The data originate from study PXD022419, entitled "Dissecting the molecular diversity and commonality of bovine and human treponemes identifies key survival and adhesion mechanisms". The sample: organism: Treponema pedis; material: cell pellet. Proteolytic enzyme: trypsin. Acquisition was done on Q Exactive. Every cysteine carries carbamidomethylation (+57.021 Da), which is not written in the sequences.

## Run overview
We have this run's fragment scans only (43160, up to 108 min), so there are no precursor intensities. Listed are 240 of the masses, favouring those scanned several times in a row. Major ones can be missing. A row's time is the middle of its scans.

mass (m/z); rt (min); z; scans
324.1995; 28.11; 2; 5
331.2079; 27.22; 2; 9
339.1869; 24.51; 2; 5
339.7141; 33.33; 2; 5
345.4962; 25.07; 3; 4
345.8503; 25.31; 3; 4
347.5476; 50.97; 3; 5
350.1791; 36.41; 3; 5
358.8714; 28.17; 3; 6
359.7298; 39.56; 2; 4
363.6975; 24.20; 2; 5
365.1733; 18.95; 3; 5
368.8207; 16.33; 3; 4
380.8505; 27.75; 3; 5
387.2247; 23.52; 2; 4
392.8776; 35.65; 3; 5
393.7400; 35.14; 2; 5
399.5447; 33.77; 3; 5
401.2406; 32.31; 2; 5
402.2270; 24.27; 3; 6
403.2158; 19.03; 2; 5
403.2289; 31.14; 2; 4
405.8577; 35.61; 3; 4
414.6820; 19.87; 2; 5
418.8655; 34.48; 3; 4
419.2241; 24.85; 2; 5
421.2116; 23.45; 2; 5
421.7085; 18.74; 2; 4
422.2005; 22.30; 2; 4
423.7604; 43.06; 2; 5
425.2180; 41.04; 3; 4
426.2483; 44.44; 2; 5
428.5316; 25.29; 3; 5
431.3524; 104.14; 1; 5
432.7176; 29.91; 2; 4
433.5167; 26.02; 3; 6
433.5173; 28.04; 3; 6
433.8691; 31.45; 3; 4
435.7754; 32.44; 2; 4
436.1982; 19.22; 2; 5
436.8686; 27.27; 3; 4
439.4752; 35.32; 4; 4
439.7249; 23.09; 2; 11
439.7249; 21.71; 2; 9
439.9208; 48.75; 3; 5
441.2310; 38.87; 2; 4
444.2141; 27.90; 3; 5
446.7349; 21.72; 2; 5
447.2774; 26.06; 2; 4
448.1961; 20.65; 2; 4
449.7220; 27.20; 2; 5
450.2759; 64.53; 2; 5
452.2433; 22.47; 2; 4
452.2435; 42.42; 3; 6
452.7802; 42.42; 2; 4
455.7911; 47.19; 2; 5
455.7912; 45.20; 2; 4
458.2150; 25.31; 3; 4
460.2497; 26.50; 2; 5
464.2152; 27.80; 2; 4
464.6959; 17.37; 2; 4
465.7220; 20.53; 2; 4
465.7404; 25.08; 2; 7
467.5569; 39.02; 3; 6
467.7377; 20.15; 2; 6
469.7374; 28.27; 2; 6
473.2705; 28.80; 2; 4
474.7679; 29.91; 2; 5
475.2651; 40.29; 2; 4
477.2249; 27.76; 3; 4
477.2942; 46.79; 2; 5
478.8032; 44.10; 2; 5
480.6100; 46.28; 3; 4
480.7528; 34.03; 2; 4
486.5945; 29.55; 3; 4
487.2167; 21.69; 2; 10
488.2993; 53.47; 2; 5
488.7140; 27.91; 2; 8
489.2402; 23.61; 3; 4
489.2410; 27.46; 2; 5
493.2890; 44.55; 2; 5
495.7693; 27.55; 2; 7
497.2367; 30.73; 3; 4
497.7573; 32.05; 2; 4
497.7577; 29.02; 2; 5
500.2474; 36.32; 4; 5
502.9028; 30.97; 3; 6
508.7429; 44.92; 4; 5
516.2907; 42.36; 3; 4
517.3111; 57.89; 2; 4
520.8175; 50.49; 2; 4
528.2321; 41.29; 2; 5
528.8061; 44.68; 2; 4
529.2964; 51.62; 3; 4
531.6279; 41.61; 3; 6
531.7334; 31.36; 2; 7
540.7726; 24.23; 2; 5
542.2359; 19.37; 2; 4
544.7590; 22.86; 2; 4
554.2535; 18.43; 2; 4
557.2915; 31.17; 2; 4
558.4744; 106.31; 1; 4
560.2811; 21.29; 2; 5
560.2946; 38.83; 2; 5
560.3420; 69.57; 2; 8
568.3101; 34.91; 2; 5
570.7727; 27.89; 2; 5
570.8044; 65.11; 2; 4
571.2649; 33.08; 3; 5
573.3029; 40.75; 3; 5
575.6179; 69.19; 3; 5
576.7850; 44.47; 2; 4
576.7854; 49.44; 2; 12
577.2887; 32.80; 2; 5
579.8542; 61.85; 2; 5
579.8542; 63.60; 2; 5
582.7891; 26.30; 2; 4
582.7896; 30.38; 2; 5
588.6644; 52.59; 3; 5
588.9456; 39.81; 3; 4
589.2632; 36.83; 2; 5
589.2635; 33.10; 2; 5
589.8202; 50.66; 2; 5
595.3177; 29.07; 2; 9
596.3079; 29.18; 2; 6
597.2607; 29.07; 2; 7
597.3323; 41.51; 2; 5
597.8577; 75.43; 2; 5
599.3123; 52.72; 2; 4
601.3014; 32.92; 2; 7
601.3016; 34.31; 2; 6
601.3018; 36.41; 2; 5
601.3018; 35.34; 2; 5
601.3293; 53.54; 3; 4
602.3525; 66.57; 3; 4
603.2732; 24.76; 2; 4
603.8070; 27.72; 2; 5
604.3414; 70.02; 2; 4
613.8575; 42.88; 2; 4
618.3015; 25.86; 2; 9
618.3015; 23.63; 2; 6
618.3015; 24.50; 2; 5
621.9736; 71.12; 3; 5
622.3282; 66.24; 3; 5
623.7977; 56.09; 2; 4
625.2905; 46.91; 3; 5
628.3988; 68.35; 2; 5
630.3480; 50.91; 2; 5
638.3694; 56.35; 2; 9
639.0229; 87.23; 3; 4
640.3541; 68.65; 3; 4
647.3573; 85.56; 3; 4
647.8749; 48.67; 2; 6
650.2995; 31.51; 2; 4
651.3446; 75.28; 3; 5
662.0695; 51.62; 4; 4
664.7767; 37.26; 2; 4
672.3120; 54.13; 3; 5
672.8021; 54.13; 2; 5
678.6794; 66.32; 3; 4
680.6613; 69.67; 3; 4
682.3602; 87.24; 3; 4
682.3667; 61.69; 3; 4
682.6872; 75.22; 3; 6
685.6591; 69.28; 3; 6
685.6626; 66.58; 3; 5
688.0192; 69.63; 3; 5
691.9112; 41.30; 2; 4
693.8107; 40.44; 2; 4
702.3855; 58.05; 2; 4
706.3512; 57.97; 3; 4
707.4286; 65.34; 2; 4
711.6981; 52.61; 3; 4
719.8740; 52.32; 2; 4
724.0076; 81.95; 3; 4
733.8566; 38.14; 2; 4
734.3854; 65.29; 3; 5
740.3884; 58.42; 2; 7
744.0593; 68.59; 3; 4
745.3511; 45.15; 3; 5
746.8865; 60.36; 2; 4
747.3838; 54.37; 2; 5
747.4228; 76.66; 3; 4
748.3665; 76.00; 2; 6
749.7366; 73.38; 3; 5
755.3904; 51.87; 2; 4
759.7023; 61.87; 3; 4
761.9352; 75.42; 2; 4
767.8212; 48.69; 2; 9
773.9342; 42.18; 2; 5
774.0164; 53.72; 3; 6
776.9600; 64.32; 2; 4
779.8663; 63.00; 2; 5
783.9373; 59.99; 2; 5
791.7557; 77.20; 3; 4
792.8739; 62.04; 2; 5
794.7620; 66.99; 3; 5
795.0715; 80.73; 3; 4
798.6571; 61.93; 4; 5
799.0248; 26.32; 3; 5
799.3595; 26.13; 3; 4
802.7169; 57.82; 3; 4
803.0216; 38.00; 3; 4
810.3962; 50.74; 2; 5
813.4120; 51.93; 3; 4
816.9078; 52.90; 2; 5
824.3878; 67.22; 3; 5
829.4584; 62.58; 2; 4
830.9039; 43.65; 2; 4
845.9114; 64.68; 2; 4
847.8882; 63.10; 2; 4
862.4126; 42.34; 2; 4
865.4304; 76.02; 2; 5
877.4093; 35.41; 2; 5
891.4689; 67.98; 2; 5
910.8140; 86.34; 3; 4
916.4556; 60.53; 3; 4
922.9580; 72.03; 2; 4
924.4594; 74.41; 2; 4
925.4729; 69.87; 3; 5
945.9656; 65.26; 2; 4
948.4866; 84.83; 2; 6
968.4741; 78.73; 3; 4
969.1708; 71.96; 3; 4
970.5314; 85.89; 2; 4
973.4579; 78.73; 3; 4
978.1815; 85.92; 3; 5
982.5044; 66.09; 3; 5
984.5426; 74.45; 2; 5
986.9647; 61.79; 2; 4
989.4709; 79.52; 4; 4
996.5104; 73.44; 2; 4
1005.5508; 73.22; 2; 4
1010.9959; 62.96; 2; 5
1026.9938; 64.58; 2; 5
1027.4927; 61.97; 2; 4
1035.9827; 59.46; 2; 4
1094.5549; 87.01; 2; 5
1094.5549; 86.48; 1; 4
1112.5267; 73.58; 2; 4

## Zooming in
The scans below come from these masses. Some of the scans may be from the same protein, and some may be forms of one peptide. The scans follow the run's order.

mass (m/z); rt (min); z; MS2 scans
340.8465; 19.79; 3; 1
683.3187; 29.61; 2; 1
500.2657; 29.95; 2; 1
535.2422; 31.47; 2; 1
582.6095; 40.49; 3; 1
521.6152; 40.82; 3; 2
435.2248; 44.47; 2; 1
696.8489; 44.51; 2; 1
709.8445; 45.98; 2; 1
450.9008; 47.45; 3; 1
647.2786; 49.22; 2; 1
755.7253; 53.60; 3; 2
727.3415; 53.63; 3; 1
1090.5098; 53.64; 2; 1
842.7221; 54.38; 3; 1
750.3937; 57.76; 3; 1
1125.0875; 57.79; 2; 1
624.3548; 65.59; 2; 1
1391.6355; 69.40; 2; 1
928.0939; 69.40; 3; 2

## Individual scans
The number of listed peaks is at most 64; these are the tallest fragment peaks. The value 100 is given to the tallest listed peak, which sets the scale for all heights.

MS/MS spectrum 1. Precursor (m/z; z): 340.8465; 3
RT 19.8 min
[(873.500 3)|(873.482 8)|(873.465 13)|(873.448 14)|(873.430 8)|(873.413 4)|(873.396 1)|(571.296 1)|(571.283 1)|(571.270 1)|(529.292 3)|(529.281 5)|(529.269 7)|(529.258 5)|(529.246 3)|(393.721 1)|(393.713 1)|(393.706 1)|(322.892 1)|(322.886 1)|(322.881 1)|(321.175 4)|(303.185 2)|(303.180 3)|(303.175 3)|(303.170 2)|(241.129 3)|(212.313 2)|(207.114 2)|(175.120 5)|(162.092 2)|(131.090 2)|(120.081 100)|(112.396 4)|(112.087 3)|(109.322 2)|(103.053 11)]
Labelled peaks: 120.08 is immonium F; 873.45 is y7; 529.27 is y4; 175.12 is y1; 303.18 is y2; 112.09 is immonium R-NH3; 207.11 is a2; 393.71 is y6++; 571.30 is b5-H2O
Rank 1: FSTRPEQR 0.99
From: Threonine--tRNA ligase (thrS, S5ZK57, Treponema pedis)

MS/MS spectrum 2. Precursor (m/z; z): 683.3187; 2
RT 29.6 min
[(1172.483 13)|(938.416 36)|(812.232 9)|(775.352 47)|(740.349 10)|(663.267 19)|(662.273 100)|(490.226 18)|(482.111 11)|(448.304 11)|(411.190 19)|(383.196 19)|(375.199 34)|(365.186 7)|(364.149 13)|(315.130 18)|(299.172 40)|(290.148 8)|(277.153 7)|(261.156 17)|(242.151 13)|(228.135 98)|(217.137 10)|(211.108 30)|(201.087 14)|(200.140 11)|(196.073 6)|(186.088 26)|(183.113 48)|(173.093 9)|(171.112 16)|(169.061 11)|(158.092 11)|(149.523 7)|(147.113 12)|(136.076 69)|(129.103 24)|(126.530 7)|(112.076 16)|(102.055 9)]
Labelled peaks: 662.27 is y6; 228.14 is b2; 136.08 is immonium Y; 775.35 is y7; 299.17 is b3; 938.42 is y8; 375.20 is y3; 211.11 is b2-NH3; 186.09 is internal NA; 129.10 is y1-H2O; 411.19 is b4-NH3; 315.13 is internal NAE; 490.23 is y4; 261.16 is y2; 171.11 is internal IG; 201.09 is internal AE; 364.15 is internal AEY; 147.11 is y1; 200.14 is a2; 158.09 is internal NA-CO; 102.06 is immonium E; 173.09 is internal AE-CO; 277.15 is internal YI
Rank 1: LNAEYIGDDNNK 0.99
From: Threonine--tRNA ligase (thrS, S5ZK57, Treponema pedis)

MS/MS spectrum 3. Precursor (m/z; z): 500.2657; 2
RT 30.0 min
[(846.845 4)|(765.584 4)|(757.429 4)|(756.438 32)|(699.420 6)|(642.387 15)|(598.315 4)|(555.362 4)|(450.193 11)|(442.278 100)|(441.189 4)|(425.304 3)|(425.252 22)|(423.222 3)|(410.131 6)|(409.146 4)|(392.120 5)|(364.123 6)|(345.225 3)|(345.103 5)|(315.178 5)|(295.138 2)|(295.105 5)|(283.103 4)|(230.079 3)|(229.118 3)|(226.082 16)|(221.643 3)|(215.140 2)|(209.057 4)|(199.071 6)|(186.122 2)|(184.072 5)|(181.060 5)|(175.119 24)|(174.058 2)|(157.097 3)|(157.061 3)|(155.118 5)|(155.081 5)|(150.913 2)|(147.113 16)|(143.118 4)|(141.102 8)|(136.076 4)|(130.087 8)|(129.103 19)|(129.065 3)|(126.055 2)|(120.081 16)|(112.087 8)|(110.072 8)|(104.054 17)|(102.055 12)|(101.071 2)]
Labelled peaks: 442.28 is y4; 756.44 is y8; 175.12 is y1; 425.25 is y4-NH3; 226.08 is b2-H2O; 102.06 is a1; 112.09 is immonium R-NH3; 699.42 is y7; 155.08 is internal PG; 283.10 is b3-H2O; 555.36 is y5; 345.23 is y3
Rank 1: ENGGSIPGIR 0.99
From: Protein translocase subunit SecY (secY, A0A0B7H034, Treponema phagedenis)

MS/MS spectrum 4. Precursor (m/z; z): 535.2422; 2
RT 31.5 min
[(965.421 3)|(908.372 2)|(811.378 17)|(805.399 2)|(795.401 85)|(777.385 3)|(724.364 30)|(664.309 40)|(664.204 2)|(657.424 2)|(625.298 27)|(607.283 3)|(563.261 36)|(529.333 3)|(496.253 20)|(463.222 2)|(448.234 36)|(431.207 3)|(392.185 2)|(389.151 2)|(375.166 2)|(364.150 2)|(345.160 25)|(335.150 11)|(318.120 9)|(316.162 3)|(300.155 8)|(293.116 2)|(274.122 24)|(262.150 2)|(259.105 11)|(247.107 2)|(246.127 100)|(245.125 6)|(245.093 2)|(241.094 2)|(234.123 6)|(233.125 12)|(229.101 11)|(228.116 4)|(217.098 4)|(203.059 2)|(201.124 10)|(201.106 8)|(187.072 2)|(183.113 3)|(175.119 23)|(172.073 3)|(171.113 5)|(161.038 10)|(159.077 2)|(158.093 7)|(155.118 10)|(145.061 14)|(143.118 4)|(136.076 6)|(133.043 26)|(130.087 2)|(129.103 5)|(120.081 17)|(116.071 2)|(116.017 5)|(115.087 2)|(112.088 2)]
Labelled peaks: 664.31 is y5; 448.23 is y3; 563.26 is y4; 133.04 is immonium C(cam); 175.12 is y1; 120.08 is immonium F; 811.38 is y6; 145.06 is b2; 259.11 is b3; 335.15 is y2; 318.12 is y2-NH3; 158.09 is y1-NH3; 965.42 is y8-NH3; 431.21 is y3-NH3; 364.15 is internal FTD; 389.15 is b4-NH3; 241.09 is b3-H2O; 112.09 is immonium R-NH3
Rank 1: SGNFTDLCR 0.99
From: Threonine--tRNA ligase (thrS, S5ZK57, Treponema pedis)
Likely interfering peptide: CLAVEYASR (2+, m/z 534.76): 262.15 is y2; 274.12 is b2; 345.16 is b3; 496.25 is y4; 625.30 is y5; 724.36 is y6; 795.40 is y7

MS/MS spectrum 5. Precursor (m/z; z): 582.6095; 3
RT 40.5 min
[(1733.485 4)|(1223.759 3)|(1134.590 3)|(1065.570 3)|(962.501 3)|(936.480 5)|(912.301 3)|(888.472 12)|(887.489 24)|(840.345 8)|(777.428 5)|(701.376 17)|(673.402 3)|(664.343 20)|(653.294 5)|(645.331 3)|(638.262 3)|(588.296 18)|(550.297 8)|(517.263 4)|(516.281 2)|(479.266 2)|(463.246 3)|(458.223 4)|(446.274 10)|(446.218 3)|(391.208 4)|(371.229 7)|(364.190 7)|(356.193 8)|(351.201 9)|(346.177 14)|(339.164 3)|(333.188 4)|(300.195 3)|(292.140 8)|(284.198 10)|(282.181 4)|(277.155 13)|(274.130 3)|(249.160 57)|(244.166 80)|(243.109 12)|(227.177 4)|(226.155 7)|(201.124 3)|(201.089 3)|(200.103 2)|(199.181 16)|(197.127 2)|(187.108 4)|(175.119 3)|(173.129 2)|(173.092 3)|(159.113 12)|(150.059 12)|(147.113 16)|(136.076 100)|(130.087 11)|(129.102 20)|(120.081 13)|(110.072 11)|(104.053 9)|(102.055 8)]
Labelled peaks: 664.34 is y6; 129.10 is y1-H2O; 147.11 is y1; 277.16 is y2-NH3; 120.08 is immonium F; 888.47 is y8-H2O; 130.09 is y1-NH3; 110.07 is immonium H; 351.20 is y3; 104.05 is immonium M; 102.06 is immonium E; 840.35 is b8; 292.14 is b3; 550.30 is y5; 777.43 is y7; 391.21 is b4; 274.13 is b3-H2O; 638.26 is b6; 479.27 is y4
Rank 1: GPHVCSMAEINAQGFK 0.99
From: Threonine--tRNA ligase (thrS, S5ZK57, Treponema pedis)

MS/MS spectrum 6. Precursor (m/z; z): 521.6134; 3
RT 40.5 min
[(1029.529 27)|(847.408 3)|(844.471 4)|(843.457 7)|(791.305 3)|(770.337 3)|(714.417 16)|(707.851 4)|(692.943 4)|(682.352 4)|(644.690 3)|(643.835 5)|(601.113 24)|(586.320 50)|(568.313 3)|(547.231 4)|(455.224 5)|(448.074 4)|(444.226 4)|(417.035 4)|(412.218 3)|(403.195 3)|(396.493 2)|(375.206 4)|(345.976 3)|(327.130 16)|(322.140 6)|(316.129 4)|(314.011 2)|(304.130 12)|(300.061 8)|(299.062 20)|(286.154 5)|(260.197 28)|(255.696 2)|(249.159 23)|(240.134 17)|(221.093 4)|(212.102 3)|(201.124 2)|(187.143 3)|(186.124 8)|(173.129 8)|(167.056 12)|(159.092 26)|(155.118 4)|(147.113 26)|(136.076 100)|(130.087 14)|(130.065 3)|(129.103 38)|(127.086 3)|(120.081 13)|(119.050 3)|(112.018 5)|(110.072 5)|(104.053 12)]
Labelled peaks: 136.08 is immonium Y; 586.32 is y5; 129.10 is y1-H2O; 260.20 is y2; 1029.53 is y8; 147.11 is y1; 159.09 is immonium W; 249.16 is a2; 327.13 is internal PND; 714.42 is y6; 130.09 is y1-NH3; 304.13 is internal YGT-H2O; 173.13 is internal TV-CO; 843.46 is y7; 322.14 is internal YGT; 455.22 is internal KPND; 286.15 is internal VW; 643.84 is y11++; 221.09 is internal YG; 316.13 is internal WE; 444.23 is internal WEK; 568.31 is y5-H2O; 212.10 is internal PN; 201.12 is internal TV
Rank 1: IYGTVWEKPNDLK 0.99
From: Threonine--tRNA ligase (thrS, S5ZK57, Treponema pedis)

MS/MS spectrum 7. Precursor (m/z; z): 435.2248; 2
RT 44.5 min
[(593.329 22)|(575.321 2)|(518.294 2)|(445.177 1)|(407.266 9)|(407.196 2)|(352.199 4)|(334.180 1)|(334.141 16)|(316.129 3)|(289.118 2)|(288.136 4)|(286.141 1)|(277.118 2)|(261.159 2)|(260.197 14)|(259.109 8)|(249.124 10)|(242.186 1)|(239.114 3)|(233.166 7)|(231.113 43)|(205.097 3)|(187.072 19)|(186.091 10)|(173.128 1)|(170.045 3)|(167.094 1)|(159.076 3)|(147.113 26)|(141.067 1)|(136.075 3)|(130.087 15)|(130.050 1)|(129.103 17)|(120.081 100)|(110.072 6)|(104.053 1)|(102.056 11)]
Labelled peaks: 120.08 is immonium F; 147.11 is y1; 593.33 is y5; 187.07 is internal GE; 129.10 is y1-H2O; 334.14 is b3; 130.09 is y1-NH3; 260.20 is y2; 102.06 is a1; 249.12 is a2; 407.27 is y3; 259.11 is b2-H2O; 233.17 is internal FL-CO; 205.10 is internal FG; 316.13 is b3-H2O; 159.08 is internal GE-CO; 261.16 is internal FL; 518.29 is y4-H2O; 575.32 is y5-H2O; 277.12 is b2; 445.18 is b4-H2O; 242.19 is y2-H2O
Rank 1: EFGEFLK 0.99
From: Threonine--tRNA ligase (thrS, S5ZK57, Treponema pedis)

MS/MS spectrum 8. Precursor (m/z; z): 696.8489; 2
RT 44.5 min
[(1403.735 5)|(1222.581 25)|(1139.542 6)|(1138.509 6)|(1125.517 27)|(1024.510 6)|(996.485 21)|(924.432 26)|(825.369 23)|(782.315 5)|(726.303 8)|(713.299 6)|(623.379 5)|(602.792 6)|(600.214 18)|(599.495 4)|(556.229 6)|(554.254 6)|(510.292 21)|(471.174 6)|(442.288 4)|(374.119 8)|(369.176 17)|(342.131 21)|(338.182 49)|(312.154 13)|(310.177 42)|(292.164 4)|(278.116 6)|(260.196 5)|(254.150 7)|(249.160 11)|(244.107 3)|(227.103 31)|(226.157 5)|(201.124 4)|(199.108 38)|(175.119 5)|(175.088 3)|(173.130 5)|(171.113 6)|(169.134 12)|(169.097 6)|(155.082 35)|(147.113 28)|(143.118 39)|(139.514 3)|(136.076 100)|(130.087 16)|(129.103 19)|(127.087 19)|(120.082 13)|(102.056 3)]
Labelled peaks: 136.08 is immonium Y; 310.18 is y2; 143.12 is a2; 199.11 is internal PE-CO; 227.10 is internal PE; 147.11 is y1; 1125.52 is y9; 1222.58 is y10; 510.29 is y4; 342.13 is internal PED; 996.49 is y8; 129.10 is y1-H2O; 600.21 is internal PEDEE; 130.09 is y1-NH3; 374.12 is internal EDE; 554.25 is y9-H2O++; 602.79 is y10-H2O++; 171.11 is b2; 713.30 is internal PEDEEI; 471.17 is internal PEDE; 623.38 is y5; 173.13 is internal IS-CO; 201.12 is internal IS; 292.16 is y2-H2O; 102.06 is immonium E
Rank 1: GLPEDEEISIYK 0.99
From: Threonine--tRNA ligase (thrS, S5ZK57, Treponema pedis)

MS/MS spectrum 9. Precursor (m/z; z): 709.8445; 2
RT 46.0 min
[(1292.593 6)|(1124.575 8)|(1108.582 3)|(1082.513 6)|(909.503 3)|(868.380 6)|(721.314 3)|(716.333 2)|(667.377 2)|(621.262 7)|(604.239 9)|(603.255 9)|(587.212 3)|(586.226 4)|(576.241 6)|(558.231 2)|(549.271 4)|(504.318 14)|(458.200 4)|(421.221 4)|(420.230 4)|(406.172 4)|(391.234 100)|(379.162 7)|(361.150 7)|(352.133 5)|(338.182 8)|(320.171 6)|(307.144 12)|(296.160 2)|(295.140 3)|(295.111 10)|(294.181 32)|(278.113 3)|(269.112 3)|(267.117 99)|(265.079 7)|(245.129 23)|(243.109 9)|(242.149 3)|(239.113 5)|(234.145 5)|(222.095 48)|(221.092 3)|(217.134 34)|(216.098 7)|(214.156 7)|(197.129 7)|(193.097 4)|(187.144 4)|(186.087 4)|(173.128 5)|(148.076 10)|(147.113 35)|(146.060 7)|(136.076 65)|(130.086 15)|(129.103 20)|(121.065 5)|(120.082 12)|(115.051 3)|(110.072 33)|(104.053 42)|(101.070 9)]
Labelled peaks: 391.23 is y3; 267.12 is a2; 136.08 is immonium Y; 104.05 is immonium M; 147.11 is y1; 217.13 is internal PF-CO; 294.18 is y2; 245.13 is internal PF; 129.10 is y1-H2O; 130.09 is y1-NH3; 504.32 is y4; 120.08 is immonium F; 295.11 is b2; 101.07 is immonium Q; 243.11 is internal QN; 1124.58 is y10; 361.15 is internal NTY-H2O; 379.16 is internal NTY; 216.10 is internal NT; 352.13 is b3; 186.09 is internal GQ; 193.10 is internal YG-CO; 406.17 is internal YGGQ; 278.11 is internal YGG; 221.09 is internal YG; 115.05 is internal GG; 667.38 is y5
Rank 1: MYGGQNTYIPFK 0.99
From: a variant or close relative of Protein translocase subunit SecY (secY, A0A0B7H034, Treponema phagedenis)
Likely interfering peptide: SLHTLFGDELCK (2+, m/z 710.35): 307.14 is y2; 338.18 is b3; 420.23 is y3; 549.27 is y4; 721.31 is y6; 1082.51 is y9

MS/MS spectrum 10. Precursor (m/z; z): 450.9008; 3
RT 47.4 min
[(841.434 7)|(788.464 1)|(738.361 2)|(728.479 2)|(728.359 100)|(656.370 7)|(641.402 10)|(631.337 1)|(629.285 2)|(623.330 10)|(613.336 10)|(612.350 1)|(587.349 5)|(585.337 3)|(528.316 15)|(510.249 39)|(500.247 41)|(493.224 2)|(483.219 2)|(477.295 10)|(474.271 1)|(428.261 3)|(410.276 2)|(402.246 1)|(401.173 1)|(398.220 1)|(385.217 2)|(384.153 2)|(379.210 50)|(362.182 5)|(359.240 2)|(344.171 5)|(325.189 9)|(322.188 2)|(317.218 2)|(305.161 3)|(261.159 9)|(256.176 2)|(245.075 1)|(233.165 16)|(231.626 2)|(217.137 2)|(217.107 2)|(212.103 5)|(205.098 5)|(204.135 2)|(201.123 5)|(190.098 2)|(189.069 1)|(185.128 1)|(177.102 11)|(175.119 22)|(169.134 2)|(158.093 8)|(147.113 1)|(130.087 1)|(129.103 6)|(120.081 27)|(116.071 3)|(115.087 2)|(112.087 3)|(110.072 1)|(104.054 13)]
Labelled peaks: 728.36 is b6; 379.21 is y3; 500.25 is b4; 510.25 is y4; 120.08 is immonium F; 175.12 is y1; 104.05 is immonium M; 177.10 is internal GF-CO; 623.33 is y5; 613.34 is b5; 158.09 is y1-NH3; 841.43 is b7; 362.18 is y3-NH3; 205.10 is internal GF; 112.09 is immonium R-NH3; 305.16 is y2-NH3; 738.36 is y6; 385.22 is b3; 256.18 is b2; 493.22 is y4-NH3; 483.22 is b4-NH3; 322.19 is y2; 189.07 is internal MG
Rank 1: VREDLDLMGFR 0.99
From: Threonine--tRNA ligase (thrS, S5ZK57, Treponema pedis)
Likely interfering peptide: IFLPNLGK (2+, m/z 451.28): 147.11 is y1; 204.14 is y2; 261.16 is b2; 317.22 is y3; 528.32 is y5; 585.34 is b5; 641.40 is y6; 788.46 is y7

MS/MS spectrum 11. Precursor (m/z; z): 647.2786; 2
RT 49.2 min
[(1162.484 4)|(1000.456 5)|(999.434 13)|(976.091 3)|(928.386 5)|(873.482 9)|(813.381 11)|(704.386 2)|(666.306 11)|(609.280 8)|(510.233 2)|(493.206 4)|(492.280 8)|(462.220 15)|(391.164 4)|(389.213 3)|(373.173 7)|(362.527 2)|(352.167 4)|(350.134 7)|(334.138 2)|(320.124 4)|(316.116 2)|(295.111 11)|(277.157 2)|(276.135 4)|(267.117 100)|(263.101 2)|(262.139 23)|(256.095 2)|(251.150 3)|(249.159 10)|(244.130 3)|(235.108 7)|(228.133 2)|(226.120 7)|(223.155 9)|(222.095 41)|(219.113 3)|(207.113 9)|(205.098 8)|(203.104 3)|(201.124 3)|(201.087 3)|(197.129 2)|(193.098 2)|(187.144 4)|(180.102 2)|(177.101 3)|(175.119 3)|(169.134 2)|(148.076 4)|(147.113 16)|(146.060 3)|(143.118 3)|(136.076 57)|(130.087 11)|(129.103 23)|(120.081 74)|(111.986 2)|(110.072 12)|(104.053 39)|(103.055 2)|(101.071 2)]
Labelled peaks: 267.12 is a2; 120.08 is immonium F; 136.08 is immonium Y; 104.05 is immonium M; 262.14 is y2; 129.10 is y1-H2O; 147.11 is y1; 462.22 is y4; 999.43 is y9; 666.31 is y6; 295.11 is b2; 130.09 is y1-NH3; 813.38 is y7; 207.11 is internal YA-CO; 205.10 is internal FG; 609.28 is y5; 350.13 is internal YAD; 373.17 is y3-H2O; 235.11 is internal YA; 320.12 is internal DFG; 276.14 is internal GFA; 352.17 is internal FGF; 1162.48 is y10; 177.10 is internal FG-CO; 201.09 is internal AE; 244.13 is y2-H2O; 219.11 is internal FA; 263.10 is internal DF; 334.14 is internal ADF
Rank 1: MYADFGFAEDK 0.99
From: Threonine--tRNA ligase (thrS, S5ZK57, Treponema pedis)

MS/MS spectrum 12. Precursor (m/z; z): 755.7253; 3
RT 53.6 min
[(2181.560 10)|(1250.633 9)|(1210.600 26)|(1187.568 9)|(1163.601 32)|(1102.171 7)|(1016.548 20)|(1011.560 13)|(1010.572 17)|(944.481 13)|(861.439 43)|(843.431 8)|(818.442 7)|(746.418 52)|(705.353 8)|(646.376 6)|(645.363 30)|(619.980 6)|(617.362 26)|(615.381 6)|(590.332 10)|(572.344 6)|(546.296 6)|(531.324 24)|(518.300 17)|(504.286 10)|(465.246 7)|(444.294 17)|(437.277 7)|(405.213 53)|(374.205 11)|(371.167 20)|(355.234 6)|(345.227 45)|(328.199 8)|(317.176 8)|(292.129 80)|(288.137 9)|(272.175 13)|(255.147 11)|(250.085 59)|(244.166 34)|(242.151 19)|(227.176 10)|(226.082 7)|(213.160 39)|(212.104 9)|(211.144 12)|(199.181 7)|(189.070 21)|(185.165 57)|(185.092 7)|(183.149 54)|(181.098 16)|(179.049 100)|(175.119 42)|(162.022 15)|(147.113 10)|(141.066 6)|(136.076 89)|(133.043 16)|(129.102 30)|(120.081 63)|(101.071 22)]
Labelled peaks: 136.08 is immonium Y; 185.17 is a2; 405.21 is internal IYQ; 746.42 is y7; 345.23 is y3; 861.44 is y8; 175.12 is y1; 213.16 is b2; 645.36 is y6; 617.36 is b5; 531.32 is y5; 101.07 is immonium Q; 444.29 is y4; 518.30 is internal IYQL; 944.48 is y9-CH4SO; 504.29 is b4; 1187.57 is y11-CH4SO; 328.20 is y3-NH3; 843.43 is y8-H2O; 355.23 is internal QLI
Rank 1: VIYQLIVGQNEM[+15.9949]DTNSVAVR 0.99
From: Threonine--tRNA ligase (thrS, S5ZK57, Treponema pedis)

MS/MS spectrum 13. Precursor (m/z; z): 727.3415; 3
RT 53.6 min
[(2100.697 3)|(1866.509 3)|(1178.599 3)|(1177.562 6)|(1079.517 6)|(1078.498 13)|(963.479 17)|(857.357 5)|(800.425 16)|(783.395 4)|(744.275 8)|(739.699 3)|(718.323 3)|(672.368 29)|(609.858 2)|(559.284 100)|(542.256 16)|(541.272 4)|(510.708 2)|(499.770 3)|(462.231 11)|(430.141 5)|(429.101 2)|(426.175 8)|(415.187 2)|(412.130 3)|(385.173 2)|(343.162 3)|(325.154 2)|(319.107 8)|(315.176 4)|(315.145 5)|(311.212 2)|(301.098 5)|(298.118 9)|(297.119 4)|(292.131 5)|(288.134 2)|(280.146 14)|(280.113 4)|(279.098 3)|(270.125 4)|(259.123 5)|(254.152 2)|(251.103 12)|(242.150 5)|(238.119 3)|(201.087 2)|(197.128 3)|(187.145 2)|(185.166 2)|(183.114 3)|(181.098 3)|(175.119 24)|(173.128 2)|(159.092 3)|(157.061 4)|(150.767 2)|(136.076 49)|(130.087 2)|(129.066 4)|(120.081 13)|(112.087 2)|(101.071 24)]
Labelled peaks: 559.28 is y5; 136.08 is immonium Y; 672.37 is y6; 101.07 is immonium Q; 175.12 is y1; 963.48 is y8; 800.43 is y7; 542.26 is y5-NH3; 280.15 is y5++; 251.10 is internal DY-CO; 462.23 is y4; 298.12 is b2-H2O; 319.11 is internal CGT; 426.18 is b3-H2O; 744.28 is b6-H2O; 857.36 is b7-H2O; 301.10 is internal CGT-H2O; 292.13 is internal YQ; 315.15 is internal WQ; 242.15 is internal IQ; 541.27 is y5-H2O; 783.40 is y7-NH3; 343.16 is internal QVD; 279.10 is internal DY; 159.09 is immonium W; 201.09 is internal AE; 385.17 is internal PSAE; 288.13 is a2; 112.09 is immonium R-NH3
Rank 1: EWQCGTIQVDYQLPSAER 0.90
From: Threonine--tRNA ligase (thrS, S5ZK57, Treponema pedis)

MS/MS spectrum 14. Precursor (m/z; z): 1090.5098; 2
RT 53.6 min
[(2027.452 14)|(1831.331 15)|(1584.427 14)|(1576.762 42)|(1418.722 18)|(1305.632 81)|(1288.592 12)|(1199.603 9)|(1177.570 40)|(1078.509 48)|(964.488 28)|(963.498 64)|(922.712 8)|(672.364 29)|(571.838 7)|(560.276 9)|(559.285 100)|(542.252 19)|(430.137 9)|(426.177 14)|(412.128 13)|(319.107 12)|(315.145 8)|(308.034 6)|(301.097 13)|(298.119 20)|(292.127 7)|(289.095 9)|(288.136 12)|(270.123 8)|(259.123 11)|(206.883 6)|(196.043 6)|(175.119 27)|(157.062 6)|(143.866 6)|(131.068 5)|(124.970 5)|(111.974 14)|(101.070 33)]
Same neutral mass as scan 13, at another charge and at about the same time. Shared peaks include scan 13's y1, y5, y6 and y8.
Labelled peaks: 559.29 is y5; 1305.63 is y11; 963.50 is y8; 1078.51 is y9; 1177.57 is y10; 101.07 is immonium Q; 672.36 is y6; 175.12 is y1; 298.12 is b2-H2O; 542.25 is y5-NH3; 1418.72 is y12; 426.18 is b3-H2O; 301.10 is internal CGT-H2O; 1288.59 is y11-NH3; 319.11 is internal CGT; 288.14 is a2; 289.10 is internal QC; 315.15 is internal WQ; 292.13 is internal YQ
Rank 1: EWQCGTIQVDYQLPSAER 0.90
From: Threonine--tRNA ligase (thrS, S5ZK57, Treponema pedis)

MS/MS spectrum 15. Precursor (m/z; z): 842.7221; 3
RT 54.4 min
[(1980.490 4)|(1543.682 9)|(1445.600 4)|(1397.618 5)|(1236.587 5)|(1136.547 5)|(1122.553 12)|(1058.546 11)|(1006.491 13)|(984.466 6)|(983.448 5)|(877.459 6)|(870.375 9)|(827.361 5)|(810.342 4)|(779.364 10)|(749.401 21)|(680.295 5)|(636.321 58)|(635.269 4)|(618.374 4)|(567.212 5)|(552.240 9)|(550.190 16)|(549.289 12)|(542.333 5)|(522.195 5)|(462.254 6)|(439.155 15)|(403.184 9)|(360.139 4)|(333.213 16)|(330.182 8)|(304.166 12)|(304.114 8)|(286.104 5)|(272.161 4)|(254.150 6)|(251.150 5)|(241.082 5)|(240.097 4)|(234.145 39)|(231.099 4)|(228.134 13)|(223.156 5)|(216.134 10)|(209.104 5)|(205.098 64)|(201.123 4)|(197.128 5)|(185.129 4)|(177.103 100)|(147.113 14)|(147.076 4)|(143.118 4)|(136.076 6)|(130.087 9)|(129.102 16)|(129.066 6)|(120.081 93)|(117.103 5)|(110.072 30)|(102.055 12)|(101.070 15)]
Labelled peaks: 177.10 is a2; 120.08 is immonium F; 205.10 is b2; 636.32 is y6; 234.15 is y2; 110.07 is immonium H; 749.40 is y7; 129.10 is y1-H2O; 333.21 is y3; 101.07 is immonium Q; 439.16 is internal DDAH; 147.11 is y1; 228.13 is internal VQ; 1006.49 is y9; 549.29 is y5; 102.06 is immonium E; 304.17 is b3; 216.13 is y2-H2O; 403.18 is internal SSEV; 130.09 is y1-NH3; 1543.68 is y13; 870.38 is b8; 304.11 is internal SSE; 462.25 is y4; 877.46 is y8; 286.10 is internal SSE-H2O; 223.16 is internal HI-CO; 983.45 is b9; 251.15 is internal HI; 1236.59 is y11; 209.10 is internal AH; 360.14 is internal TEE; 231.10 is internal TE; 201.12 is internal IS
Rank 1: GFVQDDAHIFCTEEQISSEVSK 0.99
From: Threonine--tRNA ligase (thrS, S5ZK57, Treponema pedis)

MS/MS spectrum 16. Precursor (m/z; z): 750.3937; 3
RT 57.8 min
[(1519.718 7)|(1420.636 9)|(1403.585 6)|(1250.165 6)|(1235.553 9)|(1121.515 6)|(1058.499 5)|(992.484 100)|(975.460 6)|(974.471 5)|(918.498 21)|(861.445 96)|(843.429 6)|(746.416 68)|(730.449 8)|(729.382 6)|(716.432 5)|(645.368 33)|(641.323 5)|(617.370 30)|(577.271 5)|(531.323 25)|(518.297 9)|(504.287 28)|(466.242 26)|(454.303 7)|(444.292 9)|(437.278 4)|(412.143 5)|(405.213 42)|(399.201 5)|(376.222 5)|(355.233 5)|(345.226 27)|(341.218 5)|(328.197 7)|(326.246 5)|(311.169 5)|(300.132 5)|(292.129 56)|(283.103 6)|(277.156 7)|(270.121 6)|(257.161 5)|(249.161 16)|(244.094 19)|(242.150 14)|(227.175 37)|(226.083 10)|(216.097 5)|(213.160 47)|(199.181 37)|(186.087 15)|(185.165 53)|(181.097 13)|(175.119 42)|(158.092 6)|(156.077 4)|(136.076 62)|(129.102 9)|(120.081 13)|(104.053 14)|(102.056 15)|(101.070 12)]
Compared with scan 12, this peptide measures about 15.99 Da lighter. Shared peaks include scan 12's b5, y1, y3, y4, y5, y6, y7 and y8.
Labelled peaks: 992.48 is y9; 861.45 is y8; 746.42 is y7; 136.08 is immonium Y; 292.13 is internal YQ; 185.17 is a2; 213.16 is b2; 175.12 is y1; 405.21 is internal IYQ; 227.18 is internal LI; 199.18 is internal LI-CO; 645.37 is y6; 617.37 is b5; 504.29 is b4; 345.23 is y3; 531.32 is y5; 244.09 is internal NE; 249.16 is internal IY-CO; 102.06 is immonium E; 186.09 is internal GQ; 242.15 is internal QL; 104.05 is immonium M; 101.07 is immonium Q; 226.08 is internal NE-H2O; 1420.64 is y13; 518.30 is internal IYQL; 444.29 is y4; 1235.55 is y11; 730.45 is b6; 277.16 is internal IY; 1519.72 is y14; 454.30 is internal QLIV; 328.20 is y3-NH3; 843.43 is y8-H2O; 729.38 is y7-NH3; 975.46 is y9-NH3; 158.09 is y1-NH3; 1121.52 is y10; 974.47 is y9-H2O; 355.23 is internal QLI; 376.22 is b3; 326.25 is internal LIV; 216.10 is internal TN; 300.13 is internal GQN; 257.16 is y2-NH3; 399.20 is internal VGQN
Rank 1: VIYQLIVGQNEMDTNSVAVR 0.99
From: Threonine--tRNA ligase (thrS, S5ZK57, Treponema pedis)

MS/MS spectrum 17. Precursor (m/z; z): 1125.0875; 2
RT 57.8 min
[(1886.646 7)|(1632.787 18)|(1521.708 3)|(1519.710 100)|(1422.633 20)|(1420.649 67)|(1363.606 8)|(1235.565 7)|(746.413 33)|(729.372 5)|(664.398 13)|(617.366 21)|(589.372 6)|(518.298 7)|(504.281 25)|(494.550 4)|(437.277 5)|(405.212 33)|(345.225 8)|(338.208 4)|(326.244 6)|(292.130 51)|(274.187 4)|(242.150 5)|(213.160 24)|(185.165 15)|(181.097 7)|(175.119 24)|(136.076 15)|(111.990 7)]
The same neutral mass as scan 16, at another charge and at about the same time. The peaks in common include that scan's b4, b5, y1, y3, y7, y11, y13 and y14.
Labelled peaks: 1519.71 is y14; 1420.65 is y13; 292.13 is internal YQ; 405.21 is internal IYQ; 746.41 is y7; 504.28 is b4; 213.16 is b2; 175.12 is y1; 617.37 is b5; 1632.79 is y15; 185.17 is a2; 136.08 is immonium Y; 1363.61 is y12; 345.23 is y3; 518.30 is internal IYQL; 1235.57 is y11; 326.24 is internal LIV; 589.37 is a5; 242.15 is internal QL; 274.19 is y2
Rank 1: VIYQLIVGQNEMDTNSVAVR 0.99
From: Threonine--tRNA ligase (thrS, S5ZK57, Treponema pedis)

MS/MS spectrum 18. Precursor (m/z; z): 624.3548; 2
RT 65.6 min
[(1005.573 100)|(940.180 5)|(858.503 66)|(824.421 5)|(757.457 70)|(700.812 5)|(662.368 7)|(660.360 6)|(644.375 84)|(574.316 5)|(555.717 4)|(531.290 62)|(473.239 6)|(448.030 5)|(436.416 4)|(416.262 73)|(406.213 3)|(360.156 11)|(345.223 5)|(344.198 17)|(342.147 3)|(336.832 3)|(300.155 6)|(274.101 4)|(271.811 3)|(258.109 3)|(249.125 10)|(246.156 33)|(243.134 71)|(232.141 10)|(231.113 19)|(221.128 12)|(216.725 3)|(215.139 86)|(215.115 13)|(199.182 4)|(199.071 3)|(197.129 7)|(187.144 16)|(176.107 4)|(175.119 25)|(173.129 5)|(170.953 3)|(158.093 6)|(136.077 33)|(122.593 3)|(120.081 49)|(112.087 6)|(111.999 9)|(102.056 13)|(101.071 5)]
Labelled peaks: 1005.57 is y9; 215.14 is a2; 644.38 is y6; 416.26 is y4; 243.13 is b2; 757.46 is y7; 858.50 is y8; 531.29 is y5; 120.08 is immonium F; 175.12 is y1; 231.11 is internal FT-H2O; 102.06 is immonium E; 215.12 is y2-NH3; 221.13 is internal FT-CO; 249.13 is internal FT; 232.14 is y2; 112.09 is immonium R-NH3; 300.16 is internal IDA; 158.09 is y1-NH3; 473.24 is b4-H2O; 345.22 is y3
Rank 1: LEFTLIDALGR 0.99
From: Threonine--tRNA ligase (thrS, S5ZK57, Treponema pedis)

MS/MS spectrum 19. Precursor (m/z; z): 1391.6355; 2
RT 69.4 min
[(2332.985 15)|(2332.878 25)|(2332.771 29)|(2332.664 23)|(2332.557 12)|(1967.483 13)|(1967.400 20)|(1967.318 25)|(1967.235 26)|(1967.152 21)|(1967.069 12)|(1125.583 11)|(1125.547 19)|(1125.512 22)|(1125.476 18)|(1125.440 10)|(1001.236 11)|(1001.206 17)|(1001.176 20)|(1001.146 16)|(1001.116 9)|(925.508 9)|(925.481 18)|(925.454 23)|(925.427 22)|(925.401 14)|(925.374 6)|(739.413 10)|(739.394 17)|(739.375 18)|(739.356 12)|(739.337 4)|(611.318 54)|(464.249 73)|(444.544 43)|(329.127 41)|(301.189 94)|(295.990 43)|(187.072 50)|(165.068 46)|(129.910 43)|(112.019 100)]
Labelled peaks: 301.19 is y3; 464.25 is y4; 611.32 is y5; 925.45 is y9; 1125.51 is y11; 739.38 is y7
Rank 1: ALSDACTYAGLEYEIAEGEGAFYGPK 0.60; something unlisted 0.40
From: Threonine--tRNA ligase (thrS, S5ZK57, Treponema pedis), if the peptide is right

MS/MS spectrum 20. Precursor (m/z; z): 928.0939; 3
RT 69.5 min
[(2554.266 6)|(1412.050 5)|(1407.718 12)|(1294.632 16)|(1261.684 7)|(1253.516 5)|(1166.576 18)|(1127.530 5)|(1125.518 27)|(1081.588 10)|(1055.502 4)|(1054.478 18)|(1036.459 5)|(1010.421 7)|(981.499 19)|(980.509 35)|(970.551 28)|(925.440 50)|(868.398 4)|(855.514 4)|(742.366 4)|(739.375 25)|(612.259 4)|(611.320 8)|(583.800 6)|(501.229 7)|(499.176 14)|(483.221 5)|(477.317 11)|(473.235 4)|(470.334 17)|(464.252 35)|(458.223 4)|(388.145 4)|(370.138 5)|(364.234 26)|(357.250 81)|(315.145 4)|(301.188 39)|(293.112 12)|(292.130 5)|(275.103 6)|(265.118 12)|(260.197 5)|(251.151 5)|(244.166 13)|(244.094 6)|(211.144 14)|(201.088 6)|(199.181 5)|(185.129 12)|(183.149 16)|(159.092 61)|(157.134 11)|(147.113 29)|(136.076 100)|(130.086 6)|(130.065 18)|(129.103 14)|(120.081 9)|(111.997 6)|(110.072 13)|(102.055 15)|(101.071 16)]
Labelled peaks: 136.08 is immonium Y; 925.44 is y9; 301.19 is y3; 464.25 is y4; 147.11 is y1; 1125.52 is y11; 739.38 is y7; 1054.48 is y10; 102.06 is immonium E; 129.10 is y1-H2O; 244.17 is y2; 185.13 is b2; 157.13 is a2; 120.08 is immonium F; 611.32 is y5; 1010.42 is b10; 130.09 is y1-NH3; 244.09 is internal GEG; 292.13 is internal YAG; 1036.46 is y10-H2O; 458.22 is b5
Rank 1: ALSDACTYAGLEYEIAEGEGAFYGPK 0.90
From: Threonine--tRNA ligase (thrS, S5ZK57, Treponema pedis)

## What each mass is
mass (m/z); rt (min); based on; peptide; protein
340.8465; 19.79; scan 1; FSTRPEQR; thrS
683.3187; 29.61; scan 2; LNAEYIGDDNNK; thrS
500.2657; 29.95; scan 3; ENGGSIPGIR; secY
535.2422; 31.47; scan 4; SGNFTDLCR; thrS
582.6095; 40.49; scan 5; GPHVCSMAEINAQGFK; thrS
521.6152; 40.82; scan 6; IYGTVWEKPNDLK; thrS
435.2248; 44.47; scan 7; EFGEFLK; thrS
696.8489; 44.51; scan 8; GLPEDEEISIYK; thrS
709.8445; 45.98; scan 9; MYGGQNTYIPFK; a variant or close relative of secY
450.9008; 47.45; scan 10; VREDLDLMGFR; thrS
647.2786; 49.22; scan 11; MYADFGFAEDK; thrS
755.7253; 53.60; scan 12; VIYQLIVGQNEM[+15.9949]DTNSVAVR; thrS
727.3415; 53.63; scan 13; EWQCGTIQVDYQLPSAER; thrS
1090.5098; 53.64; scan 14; EWQCGTIQVDYQLPSAER; thrS
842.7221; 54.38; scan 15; GFVQDDAHIFCTEEQISSEVSK; thrS
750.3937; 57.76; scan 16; VIYQLIVGQNEMDTNSVAVR; thrS
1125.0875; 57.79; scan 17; VIYQLIVGQNEMDTNSVAVR; thrS
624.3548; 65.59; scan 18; LEFTLIDALGR; thrS
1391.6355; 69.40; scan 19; ALSDACTYAGLEYEIAEGEGAFYGPK (uncertain); thrS, if the peptide is right
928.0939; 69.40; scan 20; ALSDACTYAGLEYEIAEGEGAFYGPK; thrS

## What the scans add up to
- Scans 1, 2, 4, 5, 6, 7, 8, 10, 11, 12, 13, 14, 15, 16, 17, 18 and 20: 14 peptides of Threonine--tRNA ligase (thrS, S5ZK57, Treponema pedis). These scans cover residues 82-118, 139-151, 299-320, 328-338, 343-350, 363-429, 483-493, 515-534 and 547-553 of its 564 residues. Scan 19 may belong here too.
- Scans 3 and 9: 2 peptides of Protein translocase subunit SecY (secY, A0A0B7H034, Treponema phagedenis) or of its close relatives.